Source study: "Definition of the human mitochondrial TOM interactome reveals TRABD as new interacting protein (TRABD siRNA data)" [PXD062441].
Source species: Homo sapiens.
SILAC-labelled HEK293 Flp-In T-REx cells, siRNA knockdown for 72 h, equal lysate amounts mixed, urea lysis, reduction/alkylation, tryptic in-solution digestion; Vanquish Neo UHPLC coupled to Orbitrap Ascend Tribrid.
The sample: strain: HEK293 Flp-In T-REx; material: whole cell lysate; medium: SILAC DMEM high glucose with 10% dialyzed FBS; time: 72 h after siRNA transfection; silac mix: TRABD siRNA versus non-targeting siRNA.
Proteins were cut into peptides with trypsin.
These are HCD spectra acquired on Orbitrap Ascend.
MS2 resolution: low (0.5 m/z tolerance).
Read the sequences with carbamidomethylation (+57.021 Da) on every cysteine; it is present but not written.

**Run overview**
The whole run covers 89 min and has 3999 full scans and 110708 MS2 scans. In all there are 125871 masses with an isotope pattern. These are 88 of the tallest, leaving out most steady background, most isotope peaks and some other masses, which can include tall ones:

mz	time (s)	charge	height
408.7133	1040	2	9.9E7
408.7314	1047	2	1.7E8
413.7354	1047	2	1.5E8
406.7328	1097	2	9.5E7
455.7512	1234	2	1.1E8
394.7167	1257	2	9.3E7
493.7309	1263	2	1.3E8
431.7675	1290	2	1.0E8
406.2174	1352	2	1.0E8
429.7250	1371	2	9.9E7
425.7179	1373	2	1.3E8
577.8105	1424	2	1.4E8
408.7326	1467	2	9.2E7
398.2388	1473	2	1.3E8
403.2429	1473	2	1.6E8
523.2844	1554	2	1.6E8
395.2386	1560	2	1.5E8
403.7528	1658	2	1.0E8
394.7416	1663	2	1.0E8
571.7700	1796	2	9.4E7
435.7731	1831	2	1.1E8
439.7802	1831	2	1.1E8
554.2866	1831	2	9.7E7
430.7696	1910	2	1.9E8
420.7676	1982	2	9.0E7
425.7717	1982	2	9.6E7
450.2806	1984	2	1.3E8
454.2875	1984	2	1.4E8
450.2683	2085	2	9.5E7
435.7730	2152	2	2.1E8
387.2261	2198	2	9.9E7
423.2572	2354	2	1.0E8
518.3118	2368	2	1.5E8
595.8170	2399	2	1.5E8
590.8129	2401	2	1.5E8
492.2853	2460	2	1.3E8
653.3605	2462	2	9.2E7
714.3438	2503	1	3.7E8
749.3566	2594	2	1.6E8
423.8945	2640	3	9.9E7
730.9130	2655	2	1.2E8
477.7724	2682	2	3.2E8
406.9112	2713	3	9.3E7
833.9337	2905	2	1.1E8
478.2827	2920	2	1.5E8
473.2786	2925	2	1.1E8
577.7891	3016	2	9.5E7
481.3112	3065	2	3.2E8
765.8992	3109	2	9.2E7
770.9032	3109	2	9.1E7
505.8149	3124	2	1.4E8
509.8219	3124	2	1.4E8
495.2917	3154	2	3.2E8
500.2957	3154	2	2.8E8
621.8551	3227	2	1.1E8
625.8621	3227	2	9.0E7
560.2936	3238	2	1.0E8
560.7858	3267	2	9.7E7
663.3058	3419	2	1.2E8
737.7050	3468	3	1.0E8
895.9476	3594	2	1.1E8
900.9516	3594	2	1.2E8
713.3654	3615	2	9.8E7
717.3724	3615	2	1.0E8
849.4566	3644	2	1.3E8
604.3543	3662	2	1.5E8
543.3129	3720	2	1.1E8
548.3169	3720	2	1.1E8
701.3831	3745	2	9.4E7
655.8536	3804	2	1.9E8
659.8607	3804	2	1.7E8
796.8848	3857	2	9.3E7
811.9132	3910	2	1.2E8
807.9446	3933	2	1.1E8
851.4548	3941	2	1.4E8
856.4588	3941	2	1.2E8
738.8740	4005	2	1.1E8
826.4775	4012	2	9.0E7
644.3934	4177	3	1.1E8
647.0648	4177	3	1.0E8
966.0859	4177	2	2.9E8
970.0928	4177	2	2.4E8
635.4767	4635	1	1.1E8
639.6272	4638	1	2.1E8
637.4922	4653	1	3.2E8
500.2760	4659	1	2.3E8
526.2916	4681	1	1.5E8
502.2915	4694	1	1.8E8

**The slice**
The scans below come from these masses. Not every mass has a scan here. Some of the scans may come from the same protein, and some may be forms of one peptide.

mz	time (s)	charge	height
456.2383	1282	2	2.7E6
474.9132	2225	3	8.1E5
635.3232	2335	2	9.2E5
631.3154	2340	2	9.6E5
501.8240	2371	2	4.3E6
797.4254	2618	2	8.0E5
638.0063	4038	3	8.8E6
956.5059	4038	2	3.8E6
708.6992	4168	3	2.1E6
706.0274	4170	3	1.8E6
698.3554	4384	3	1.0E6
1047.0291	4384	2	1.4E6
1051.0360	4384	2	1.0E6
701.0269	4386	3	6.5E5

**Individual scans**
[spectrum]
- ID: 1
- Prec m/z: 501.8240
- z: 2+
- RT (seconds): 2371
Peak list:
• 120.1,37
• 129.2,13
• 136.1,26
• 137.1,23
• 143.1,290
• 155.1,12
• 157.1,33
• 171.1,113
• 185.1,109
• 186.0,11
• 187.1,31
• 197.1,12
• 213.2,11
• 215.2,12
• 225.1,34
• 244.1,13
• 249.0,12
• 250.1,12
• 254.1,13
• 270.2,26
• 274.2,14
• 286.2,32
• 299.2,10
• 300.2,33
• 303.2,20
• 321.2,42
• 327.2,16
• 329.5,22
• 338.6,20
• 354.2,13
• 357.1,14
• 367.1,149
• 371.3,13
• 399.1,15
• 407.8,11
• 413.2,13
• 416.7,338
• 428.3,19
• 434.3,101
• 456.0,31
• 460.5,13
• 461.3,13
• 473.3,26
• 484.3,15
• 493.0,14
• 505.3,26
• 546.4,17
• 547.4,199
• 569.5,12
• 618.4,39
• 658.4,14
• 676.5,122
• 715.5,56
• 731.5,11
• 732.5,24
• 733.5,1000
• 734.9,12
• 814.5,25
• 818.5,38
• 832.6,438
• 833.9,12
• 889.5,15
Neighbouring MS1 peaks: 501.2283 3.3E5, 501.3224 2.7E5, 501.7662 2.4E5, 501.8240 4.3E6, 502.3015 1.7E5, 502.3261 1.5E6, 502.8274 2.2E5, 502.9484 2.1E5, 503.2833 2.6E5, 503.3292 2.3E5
Peak identities:
- y1, 185.1
- y2, 321.2
- y3, 434.3
- y4, 547.4
- y5, 676.5
- y6, 733.5
- y6++, 367.1
- y7, 832.6
- y7++, 416.7
- y8++, 473.3
- b2, 171.1
- b3, 270.2
- b8, 818.5
- y6-H2O, 715.5
- y7-H2O, 814.5
- a2, 143.1
Match: GLVGEIIK(+8.01)R(+10.01) (confidence 0.99)

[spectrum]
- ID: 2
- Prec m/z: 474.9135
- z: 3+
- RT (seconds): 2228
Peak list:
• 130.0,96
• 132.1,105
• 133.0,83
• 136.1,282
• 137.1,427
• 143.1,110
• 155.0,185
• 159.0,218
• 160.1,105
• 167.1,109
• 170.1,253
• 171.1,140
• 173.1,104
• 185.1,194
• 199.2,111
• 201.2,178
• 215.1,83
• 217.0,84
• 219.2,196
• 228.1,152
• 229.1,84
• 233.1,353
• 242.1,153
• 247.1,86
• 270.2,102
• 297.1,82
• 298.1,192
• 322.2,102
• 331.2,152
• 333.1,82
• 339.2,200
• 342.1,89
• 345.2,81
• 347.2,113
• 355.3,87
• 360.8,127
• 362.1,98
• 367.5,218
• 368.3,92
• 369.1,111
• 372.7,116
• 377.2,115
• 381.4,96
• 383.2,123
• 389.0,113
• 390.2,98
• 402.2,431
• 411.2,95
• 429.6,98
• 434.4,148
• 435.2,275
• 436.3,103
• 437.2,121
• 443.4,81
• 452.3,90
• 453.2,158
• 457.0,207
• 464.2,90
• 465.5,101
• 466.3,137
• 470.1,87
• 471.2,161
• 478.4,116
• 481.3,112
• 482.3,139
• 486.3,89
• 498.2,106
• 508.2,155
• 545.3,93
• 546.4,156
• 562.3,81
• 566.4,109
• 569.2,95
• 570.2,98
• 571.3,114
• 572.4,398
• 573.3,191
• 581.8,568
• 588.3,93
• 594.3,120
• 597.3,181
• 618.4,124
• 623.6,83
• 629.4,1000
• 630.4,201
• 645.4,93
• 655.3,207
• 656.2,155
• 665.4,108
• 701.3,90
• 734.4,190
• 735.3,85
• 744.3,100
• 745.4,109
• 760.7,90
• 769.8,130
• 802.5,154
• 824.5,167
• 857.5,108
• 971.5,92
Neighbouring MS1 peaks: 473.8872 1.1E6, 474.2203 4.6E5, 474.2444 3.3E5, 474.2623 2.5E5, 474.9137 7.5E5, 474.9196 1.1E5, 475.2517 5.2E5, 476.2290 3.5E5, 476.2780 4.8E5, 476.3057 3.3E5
Peak identities:
- y1, 155.0
- y2, 242.1
- y3, 339.2
- y4, 453.2
- y5, 566.4
- y6, 665.4
- y7, 802.5
- y7++, 402.2
- y9++, 546.4
- y10++, 581.8
- y11++, 655.3
- b7, 857.5
- y1-H2O, 137.1
- a2, 233.1
Match: LFAECHVINPSK(+8.01) (confidence 0.99)

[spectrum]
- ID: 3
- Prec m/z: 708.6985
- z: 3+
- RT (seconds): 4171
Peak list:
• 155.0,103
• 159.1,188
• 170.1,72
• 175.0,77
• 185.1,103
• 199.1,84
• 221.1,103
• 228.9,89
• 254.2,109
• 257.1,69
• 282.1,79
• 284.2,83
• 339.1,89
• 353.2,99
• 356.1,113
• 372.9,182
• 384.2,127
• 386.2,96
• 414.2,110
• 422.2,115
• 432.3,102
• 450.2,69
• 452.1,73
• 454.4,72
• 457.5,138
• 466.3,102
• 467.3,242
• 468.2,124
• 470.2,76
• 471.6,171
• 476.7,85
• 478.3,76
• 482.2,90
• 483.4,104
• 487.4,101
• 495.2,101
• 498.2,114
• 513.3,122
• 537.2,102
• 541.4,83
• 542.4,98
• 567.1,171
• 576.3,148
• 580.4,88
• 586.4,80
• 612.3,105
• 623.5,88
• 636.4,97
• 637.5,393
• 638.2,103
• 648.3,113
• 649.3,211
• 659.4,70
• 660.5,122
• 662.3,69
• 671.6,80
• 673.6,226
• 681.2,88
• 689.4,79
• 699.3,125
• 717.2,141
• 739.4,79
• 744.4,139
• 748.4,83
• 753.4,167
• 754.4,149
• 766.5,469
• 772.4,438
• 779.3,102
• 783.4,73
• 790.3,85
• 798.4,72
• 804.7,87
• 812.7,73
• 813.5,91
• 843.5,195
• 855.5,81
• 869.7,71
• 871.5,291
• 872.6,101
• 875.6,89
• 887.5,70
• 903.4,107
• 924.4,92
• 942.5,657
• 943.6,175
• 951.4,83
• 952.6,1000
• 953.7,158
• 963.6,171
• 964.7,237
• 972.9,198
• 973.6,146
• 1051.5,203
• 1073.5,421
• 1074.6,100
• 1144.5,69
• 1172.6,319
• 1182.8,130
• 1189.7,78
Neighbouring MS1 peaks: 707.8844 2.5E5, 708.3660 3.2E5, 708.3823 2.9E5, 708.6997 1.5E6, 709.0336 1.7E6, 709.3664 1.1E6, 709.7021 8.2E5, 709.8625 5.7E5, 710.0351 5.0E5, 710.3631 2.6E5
Peak identities:
- y1, 155.0
- y2, 254.2
- y3, 353.2
- y4, 467.3
- y5, 580.4
- y6, 637.5
- y7, 766.5
- y8, 952.6
- b3, 432.3
- b5, 576.3
- b7, 772.4
- b8, 871.5
- b9, 942.5
- b10, 1073.5
- b11, 1172.6
- b3-H2O, 414.2
- a8, 843.5
- b13++ or a7, 744.4
- imm. W, 159.1
- b8 M+1, 872.6
- b9 M+1, 943.6
- y8 M+1, 953.7
- b10 M+1, 1074.6
Match: YMHSGPVVAMVWEGLNVVK(+8.01) (confidence 0.99)

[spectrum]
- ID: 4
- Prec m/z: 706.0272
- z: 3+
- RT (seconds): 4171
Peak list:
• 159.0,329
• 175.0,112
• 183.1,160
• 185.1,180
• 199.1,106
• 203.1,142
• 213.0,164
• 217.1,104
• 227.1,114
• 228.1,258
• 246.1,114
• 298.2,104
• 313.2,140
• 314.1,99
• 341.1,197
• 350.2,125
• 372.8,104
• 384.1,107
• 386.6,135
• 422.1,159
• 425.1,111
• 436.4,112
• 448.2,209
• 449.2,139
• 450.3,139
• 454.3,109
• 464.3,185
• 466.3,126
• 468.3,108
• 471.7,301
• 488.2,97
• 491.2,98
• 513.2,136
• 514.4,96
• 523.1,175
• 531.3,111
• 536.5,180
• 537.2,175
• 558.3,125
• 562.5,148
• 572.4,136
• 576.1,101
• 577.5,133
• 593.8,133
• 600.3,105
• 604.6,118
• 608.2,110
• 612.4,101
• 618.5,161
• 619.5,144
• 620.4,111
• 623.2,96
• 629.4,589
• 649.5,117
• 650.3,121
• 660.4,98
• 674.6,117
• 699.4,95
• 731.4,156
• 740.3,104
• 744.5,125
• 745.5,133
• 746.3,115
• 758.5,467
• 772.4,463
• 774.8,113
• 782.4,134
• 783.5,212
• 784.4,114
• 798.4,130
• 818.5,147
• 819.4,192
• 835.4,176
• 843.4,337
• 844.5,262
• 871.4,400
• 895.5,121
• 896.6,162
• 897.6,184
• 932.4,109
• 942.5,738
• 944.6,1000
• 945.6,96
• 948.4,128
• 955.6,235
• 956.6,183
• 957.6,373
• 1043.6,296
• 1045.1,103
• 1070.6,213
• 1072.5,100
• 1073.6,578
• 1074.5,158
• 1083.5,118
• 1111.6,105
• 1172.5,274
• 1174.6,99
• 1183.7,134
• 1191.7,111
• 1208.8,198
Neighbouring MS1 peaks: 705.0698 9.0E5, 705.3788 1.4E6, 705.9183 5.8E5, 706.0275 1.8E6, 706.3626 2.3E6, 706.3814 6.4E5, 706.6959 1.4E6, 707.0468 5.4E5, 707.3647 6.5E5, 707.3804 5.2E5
Compared with scan 3, this peptide measures about 8.01 Da lighter. Shared peaks include scan 3's b7, b8, b9, b10 and b11. Shifted by that mass: that scan's y5 to 572.4, y6 to 629.4, y7 to 758.5, y8 to 944.6.
Peak identities:
- y5, 572.4
- y6, 629.4
- y7, 758.5
- y8, 944.6
- y9, 1043.6
- y10, 1174.6
- y16++, 843.4
- b7, 772.4
- b8, 871.4
- b8++, 436.4
- b9, 942.5
- b9++, 471.7
- b10, 1073.6
- b10++, 537.2
- b11, 1172.5
- y6-NH3, 612.4
- a4, 491.2
- imm. W, 159.0
- y8 M+1, 945.6
- b10 M+1, 1074.5
Match: YMHSGPVVAMVWEGLNVVK (confidence 0.99)

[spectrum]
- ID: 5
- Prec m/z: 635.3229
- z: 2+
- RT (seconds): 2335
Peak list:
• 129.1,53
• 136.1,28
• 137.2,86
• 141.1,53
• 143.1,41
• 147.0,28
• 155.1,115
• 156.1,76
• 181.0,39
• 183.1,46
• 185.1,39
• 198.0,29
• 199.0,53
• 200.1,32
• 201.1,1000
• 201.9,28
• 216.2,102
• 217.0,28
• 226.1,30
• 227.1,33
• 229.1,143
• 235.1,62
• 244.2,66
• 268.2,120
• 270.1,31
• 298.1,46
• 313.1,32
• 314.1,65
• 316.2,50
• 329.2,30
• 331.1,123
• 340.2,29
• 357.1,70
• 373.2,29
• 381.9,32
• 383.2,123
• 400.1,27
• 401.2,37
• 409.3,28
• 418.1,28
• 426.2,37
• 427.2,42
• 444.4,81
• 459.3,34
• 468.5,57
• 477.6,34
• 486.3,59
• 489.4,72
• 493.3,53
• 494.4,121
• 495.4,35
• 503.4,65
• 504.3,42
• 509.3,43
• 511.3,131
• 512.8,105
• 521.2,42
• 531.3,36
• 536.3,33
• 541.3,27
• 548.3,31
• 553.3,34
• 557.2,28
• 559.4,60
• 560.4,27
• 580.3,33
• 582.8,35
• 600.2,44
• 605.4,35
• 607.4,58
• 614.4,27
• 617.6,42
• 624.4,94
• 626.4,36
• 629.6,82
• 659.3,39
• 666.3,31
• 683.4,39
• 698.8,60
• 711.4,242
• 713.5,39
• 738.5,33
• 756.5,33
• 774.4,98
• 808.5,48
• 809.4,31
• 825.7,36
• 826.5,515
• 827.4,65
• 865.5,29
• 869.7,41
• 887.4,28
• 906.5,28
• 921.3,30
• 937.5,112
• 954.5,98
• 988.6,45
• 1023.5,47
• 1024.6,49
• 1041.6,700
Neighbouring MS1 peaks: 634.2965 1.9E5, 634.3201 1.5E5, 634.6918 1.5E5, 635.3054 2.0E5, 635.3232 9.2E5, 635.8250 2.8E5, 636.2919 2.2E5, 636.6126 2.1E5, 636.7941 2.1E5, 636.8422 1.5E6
Peak identities:
- y1, 155.1
- y2, 268.2
- y3, 383.2
- y4, 511.3
- y5, 624.4
- y6, 711.4
- y7, 826.5
- y8, 954.5
- y9, 1041.6
- b2, 229.1
- b3, 316.2
- b4, 444.4
- b8, 887.4
- y1-H2O, 137.2
- y4-H2O, 493.3
- y7-H2O, 808.5
- y8-NH3, 937.5
- y9-H2O, 1023.5
- b3-H2O, 298.1
- b4-H2O, 426.2
- b4-NH3, 427.2
- b5-H2O, 541.3
- a2, 201.1
- y7 M+1, 827.4
Match: DISQDSLQDIK(+8.01) (confidence 0.99)

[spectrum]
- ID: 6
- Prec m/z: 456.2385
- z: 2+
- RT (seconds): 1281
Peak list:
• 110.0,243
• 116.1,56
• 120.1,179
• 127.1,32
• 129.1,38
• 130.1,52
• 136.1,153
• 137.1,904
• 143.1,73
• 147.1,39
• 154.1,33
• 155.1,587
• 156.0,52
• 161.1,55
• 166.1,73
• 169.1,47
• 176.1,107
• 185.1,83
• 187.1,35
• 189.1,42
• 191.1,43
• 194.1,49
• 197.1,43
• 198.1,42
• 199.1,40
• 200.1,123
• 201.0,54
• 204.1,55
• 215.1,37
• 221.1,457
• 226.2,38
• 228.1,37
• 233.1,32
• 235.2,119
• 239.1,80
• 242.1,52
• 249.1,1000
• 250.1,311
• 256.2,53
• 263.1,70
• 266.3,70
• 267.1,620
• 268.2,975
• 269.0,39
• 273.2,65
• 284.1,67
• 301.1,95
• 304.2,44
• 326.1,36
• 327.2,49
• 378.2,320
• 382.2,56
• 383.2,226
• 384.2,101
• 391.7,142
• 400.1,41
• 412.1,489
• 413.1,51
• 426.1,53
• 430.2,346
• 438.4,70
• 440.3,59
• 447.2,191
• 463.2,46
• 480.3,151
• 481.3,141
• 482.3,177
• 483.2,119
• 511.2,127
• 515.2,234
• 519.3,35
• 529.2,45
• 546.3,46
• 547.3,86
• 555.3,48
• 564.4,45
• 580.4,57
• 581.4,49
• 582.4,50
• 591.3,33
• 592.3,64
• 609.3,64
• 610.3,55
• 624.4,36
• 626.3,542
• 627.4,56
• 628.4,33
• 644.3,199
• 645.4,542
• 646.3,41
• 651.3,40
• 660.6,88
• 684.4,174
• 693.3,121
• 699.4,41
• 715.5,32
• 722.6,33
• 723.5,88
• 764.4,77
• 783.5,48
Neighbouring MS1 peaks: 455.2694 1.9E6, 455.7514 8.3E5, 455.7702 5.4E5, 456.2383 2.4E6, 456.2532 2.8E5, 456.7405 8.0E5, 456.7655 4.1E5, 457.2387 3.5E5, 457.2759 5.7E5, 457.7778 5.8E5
Peak identities:
- y1, 155.1
- y2, 268.2
- y3, 383.2
- y4, 482.3
- y5, 645.4
- y6++, 391.7
- b2, 267.1
- b3, 430.2
- b4, 529.2
- b5, 644.3
- y1-H2O, 137.1
- y6-H2O, 764.4
- b2-H2O, 249.1
- b3-H2O, 412.1
- b4-H2O, 511.2
- a2, 239.1
- p-H2O++, 447.2
- imm. H, 110.0
- imm. Y, 136.1
- b3-H2O M+1, 413.1
- y5 M+1, 646.3
Match: EHYVDLK(+8.01) (confidence 0.99)

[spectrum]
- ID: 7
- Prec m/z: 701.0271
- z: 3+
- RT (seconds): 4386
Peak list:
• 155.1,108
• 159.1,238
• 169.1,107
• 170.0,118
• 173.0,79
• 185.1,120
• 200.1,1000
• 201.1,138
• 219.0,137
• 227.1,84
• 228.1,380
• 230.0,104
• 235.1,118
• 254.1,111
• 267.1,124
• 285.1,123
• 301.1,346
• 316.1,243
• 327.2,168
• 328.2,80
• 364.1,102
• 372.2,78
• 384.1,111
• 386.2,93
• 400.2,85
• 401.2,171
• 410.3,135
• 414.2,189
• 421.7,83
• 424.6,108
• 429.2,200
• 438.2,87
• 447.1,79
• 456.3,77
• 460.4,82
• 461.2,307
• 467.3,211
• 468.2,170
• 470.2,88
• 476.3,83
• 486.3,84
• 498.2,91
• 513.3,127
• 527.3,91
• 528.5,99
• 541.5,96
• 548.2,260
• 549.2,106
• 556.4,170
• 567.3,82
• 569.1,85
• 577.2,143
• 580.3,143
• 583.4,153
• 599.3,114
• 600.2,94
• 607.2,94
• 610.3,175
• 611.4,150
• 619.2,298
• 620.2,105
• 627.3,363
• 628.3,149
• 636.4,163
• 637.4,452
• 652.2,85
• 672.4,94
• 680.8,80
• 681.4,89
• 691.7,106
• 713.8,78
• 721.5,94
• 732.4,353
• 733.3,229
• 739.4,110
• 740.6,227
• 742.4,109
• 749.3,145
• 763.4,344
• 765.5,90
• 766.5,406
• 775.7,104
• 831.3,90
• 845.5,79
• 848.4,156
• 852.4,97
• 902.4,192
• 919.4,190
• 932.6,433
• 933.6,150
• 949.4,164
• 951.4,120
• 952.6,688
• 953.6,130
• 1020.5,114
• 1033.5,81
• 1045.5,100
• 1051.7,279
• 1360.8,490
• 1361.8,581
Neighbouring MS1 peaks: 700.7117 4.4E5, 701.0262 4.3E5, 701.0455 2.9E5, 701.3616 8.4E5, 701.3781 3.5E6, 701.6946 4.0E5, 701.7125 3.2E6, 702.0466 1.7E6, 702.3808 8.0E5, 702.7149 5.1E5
Peak identities:
- y1, 155.1
- y2, 254.1
- y4, 467.3
- y5, 580.3
- y6, 637.4
- y7, 766.5
- y8, 952.6
- y9, 1051.7
- y11++, 627.3
- b7, 749.3
- b8, 848.4
- b9, 919.4
- b9++, 460.4
- imm. W, 159.1
- y8 M+1, 953.6
Match: YMNSGPVVAMVWEGLNVVK(+8.01) (confidence 0.99)

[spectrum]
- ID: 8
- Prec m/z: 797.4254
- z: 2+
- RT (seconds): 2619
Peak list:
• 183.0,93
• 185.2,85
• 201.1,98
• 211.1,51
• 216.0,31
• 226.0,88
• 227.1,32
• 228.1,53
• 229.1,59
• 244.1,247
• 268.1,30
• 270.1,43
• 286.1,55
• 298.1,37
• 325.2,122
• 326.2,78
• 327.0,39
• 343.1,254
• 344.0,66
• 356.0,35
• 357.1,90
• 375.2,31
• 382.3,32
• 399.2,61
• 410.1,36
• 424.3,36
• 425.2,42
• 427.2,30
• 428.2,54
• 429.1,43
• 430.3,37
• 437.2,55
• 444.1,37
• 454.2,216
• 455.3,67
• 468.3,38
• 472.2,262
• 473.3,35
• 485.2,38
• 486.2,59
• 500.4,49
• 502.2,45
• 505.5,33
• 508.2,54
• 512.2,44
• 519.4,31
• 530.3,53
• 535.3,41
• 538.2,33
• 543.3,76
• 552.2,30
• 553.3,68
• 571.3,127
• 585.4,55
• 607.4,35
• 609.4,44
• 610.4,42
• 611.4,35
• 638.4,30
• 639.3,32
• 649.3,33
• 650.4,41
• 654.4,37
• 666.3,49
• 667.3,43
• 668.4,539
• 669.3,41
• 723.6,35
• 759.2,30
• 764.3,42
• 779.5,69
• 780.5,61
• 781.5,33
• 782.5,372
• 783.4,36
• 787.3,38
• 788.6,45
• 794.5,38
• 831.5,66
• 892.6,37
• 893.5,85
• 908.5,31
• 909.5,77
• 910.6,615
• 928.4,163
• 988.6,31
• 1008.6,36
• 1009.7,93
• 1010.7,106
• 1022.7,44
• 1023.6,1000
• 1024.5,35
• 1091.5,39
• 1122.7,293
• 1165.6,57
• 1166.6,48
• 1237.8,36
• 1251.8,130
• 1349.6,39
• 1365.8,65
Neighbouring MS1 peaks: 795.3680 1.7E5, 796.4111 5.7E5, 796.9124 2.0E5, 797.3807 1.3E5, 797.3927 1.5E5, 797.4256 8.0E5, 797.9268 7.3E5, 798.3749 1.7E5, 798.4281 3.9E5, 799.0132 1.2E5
Peak identities:
- y1, 185.2
- y2, 286.1
- y3, 399.2
- y4, 500.4
- y6, 668.4
- y7, 782.5
- y8, 910.6
- y9, 1023.6
- y10, 1122.7
- y11, 1251.8
- y12, 1365.8
- b2, 229.1
- b3, 343.1
- b4, 472.2
- y3-NH3, 382.3
- y6-H2O, 650.4
- y8-H2O, 892.6
- y8-NH3, 893.5
- b2-H2O, 211.1
- b3-H2O, 325.2
- b4-H2O, 454.2
- b6-H2O, 666.3
- b7-H2O, 794.5
- b8-H2O, 908.5
- b8-NH3, 909.5
- a2, 201.1
- a5, 543.3
- b5 or y5, 571.3
- b4 M+1, 473.3
- y6 M+1, 669.3
- y7 M+1, 783.4
- y9 M+1, 1024.5
Match: EVNEVIQNPATITR(+10.01) (confidence 0.99)

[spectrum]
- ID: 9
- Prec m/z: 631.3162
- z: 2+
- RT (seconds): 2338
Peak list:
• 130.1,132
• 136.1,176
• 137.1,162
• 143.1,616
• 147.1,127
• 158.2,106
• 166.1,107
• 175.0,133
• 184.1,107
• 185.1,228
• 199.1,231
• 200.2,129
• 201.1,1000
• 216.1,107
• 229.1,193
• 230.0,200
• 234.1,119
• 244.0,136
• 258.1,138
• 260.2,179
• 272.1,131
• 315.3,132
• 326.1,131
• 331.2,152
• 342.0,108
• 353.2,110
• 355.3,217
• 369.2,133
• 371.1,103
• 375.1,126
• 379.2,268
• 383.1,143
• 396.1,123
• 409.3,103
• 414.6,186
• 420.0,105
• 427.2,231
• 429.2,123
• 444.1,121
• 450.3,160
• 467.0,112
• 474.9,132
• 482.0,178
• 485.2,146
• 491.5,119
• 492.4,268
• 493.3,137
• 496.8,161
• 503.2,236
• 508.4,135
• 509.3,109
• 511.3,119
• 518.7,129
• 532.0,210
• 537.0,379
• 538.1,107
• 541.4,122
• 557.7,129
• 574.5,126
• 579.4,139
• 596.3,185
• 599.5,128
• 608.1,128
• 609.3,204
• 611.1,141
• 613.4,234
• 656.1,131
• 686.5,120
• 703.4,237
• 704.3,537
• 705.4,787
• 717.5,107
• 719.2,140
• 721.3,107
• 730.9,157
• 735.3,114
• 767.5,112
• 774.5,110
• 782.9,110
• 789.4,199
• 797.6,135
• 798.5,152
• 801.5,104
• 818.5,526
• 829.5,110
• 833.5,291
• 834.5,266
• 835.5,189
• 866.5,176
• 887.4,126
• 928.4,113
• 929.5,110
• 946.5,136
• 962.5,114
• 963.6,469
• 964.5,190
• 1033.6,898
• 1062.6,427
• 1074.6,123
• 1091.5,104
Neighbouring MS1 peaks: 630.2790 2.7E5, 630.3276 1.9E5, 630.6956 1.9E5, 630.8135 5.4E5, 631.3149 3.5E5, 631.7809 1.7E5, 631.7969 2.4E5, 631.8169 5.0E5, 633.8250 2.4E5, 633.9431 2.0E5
Compared with scan 5, the neutral mass is about 8.01 Da lighter. The peaks in common include that scan's b2, b4 and b8. Moved by the same mass: that scan's y1 to 147.1, y2 to 260.2, y3 to 375.1, y4 to 503.2, y6 to 703.4.
Peak identities:
- y1, 147.1
- y2, 260.2
- y3, 375.1
- y4, 503.2
- y6, 703.4
- y7, 818.5
- y8, 946.5
- y9, 1033.6
- b2, 229.1
- b4, 444.1
- b8, 887.4
- y1-NH3, 130.1
- y8-H2O, 928.4
- b4-NH3, 427.2
- a2, 201.1
Match: DISQDSLQDIK (confidence 0.99)

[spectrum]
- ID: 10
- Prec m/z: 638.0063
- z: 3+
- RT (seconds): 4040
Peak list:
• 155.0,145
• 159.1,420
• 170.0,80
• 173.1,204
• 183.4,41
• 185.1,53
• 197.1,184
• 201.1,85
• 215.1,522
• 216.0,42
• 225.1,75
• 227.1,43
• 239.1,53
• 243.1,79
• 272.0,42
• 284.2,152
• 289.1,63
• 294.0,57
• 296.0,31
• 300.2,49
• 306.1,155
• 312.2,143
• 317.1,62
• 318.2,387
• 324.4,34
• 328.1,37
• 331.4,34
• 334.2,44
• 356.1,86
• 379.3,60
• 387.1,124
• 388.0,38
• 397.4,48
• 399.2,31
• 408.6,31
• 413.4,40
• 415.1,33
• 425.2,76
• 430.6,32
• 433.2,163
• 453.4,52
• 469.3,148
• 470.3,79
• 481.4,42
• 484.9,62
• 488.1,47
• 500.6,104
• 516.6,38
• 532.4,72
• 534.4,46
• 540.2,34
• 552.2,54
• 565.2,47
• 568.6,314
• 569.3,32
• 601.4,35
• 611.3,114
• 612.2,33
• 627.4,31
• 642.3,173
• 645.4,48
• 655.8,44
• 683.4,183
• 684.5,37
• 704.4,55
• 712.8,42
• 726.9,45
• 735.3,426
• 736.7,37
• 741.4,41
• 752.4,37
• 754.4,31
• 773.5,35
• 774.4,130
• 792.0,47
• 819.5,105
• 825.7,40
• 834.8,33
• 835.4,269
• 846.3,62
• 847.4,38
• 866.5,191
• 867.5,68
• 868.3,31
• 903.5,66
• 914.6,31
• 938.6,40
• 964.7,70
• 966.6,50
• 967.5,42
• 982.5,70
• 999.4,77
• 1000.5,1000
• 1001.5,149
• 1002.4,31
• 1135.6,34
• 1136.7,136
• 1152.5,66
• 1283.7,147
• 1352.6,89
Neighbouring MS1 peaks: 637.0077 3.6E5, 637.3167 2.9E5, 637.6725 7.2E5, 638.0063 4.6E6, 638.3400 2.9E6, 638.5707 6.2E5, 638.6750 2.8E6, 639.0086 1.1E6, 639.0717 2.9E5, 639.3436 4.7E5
Peak identities:
- y1, 155.0
- y2, 318.2
- y3, 433.2
- y4, 532.4
- y5, 645.4
- y6, 774.4
- y7, 903.5
- y8, 1000.5
- y8++, 500.6
- y9, 1136.7
- y9++, 568.6
- y10, 1283.7
- y10++, 642.3
- y11++, 735.3
- y12++, 792.0
- y13++, 835.4
- b2, 243.1
- y2-H2O, 300.2
- y5-H2O, 627.4
- y8-H2O, 982.5
- b2-H2O, 225.1
- b3-H2O, 312.2
- b4-H2O, 425.2
- b5-H2O, 611.3
- a2, 215.1
- imm. W, 159.1
- b5-H2O M+1, 612.2
- y8 M+1, 1001.5
Match: EISLWFK(+8.01)PEELVDYK(+8.01) (confidence 0.99)

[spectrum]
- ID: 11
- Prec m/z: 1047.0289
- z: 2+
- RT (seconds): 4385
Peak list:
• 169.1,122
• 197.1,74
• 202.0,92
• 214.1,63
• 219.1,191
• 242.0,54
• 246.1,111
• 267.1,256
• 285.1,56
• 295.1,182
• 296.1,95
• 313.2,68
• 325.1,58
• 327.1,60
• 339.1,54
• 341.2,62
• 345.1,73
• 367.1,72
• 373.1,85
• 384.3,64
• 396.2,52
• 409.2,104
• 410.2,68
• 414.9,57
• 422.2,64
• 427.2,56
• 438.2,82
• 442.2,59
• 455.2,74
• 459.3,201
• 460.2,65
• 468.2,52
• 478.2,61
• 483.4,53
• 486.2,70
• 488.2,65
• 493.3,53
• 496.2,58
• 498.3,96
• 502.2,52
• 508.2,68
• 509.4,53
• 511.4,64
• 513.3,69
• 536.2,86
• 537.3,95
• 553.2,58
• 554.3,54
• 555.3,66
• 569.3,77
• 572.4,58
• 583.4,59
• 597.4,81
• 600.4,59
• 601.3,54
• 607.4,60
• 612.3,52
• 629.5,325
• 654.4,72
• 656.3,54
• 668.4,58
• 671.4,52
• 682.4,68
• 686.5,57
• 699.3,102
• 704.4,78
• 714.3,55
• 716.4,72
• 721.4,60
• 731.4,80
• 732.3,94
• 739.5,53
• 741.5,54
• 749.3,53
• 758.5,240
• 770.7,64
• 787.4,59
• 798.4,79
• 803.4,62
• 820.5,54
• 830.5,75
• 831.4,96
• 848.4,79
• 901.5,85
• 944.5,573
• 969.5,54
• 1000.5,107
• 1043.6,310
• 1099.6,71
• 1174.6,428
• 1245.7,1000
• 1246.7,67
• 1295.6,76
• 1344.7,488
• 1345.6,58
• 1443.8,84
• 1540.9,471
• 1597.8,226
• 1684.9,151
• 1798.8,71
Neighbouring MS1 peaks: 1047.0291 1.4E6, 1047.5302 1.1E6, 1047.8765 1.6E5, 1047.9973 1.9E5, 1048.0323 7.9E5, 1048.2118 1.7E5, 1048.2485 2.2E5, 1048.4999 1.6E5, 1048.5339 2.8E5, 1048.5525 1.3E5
Relative to scan 7, this peptide measures about 8.02 Da lighter. The peaks in common include scan 7's b7 and b8. Moved by the same mass: that scan's y2 to 246.1, y4 to 459.3, y5 to 572.4, y6 to 629.5, y7 to 758.5.
Peak identities:
- y2, 246.1
- y3, 345.1
- y4, 459.3
- y5, 572.4
- y6, 629.5
- y7, 758.5
- y8, 944.5
- y9, 1043.6
- y10, 1174.6
- y11, 1245.7
- y12, 1344.7
- y13, 1443.8
- y14, 1540.9
- y15, 1597.8
- y16, 1684.9
- b2, 295.1
- b3, 409.2
- b4, 496.2
- b5, 553.2
- b7, 749.3
- b8, 848.4
- y4-NH3, 442.2
- y5-NH3, 555.3
- y6-NH3, 612.3
- y7-NH3, 741.5
- b4-H2O, 478.2
- b5-NH3, 536.2
- b7-H2O, 731.4
- b7-NH3, 732.3
- b8-H2O, 830.5
- b8-NH3, 831.4
- b9-H2O, 901.5
- a2, 267.1
- a4, 468.2
- a7, 721.4
- a8, 820.5
- y4 M+1, 460.2
- y11 M+1, 1246.7
- y12 M+1, 1345.6
Match: YMNSGPVVAMVWEGLNVVK (confidence 0.99)

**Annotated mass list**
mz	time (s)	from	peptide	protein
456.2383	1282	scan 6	EHYVDLK(+8.01)	NME2 (or a close relative)
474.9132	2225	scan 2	LFAECHVINPSK(+8.01)	ARIH1
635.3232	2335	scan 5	DISQDSLQDIK(+8.01)	ARIH1
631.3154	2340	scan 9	DISQDSLQDIK	ARIH1
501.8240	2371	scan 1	GLVGEIIK(+8.01)R(+10.01)	NME2 (or a close relative)
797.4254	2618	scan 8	EVNEVIQNPATITR(+10.01)	ARIH1
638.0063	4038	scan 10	EISLWFK(+8.01)PEELVDYK(+8.01)	NME2 (or a close relative)
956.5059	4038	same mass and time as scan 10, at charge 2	EISLWFK(+8.01)PEELVDYK(+8.01)	NME2 (or a close relative)
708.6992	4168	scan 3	YMHSGPVVAMVWEGLNVVK(+8.01)	NME2 (or a close relative)
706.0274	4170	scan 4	YMHSGPVVAMVWEGLNVVK	NME2 (or a close relative)
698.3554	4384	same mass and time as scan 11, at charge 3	YMNSGPVVAMVWEGLNVVK	NME2 (or a close relative)
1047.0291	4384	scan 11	YMNSGPVVAMVWEGLNVVK	NME2 (or a close relative)
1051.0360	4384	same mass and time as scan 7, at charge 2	YMNSGPVVAMVWEGLNVVK(+8.01)	NME2 (or a close relative)
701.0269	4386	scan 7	YMNSGPVVAMVWEGLNVVK(+8.01)	NME2 (or a close relative)

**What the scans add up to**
- Scans 1, 3, 4, 6, 7, 10 and 11: 5 peptides of Isoform 3 of Nucleoside diphosphate kinase B (NME2, P22392-2). These scans cover residues 19-27, 50-56, 67-85, 182-200 and 244-258 of its 267 residues. Each could also come from a close relative.
- Scans 2, 5, 8 and 9: 3 peptides of E3 ubiquitin-protein ligase ARIH1 (ARIH1, Q9Y4X5). These scans cover residues 119-132, 157-168 and 512-522 of its 557 residues.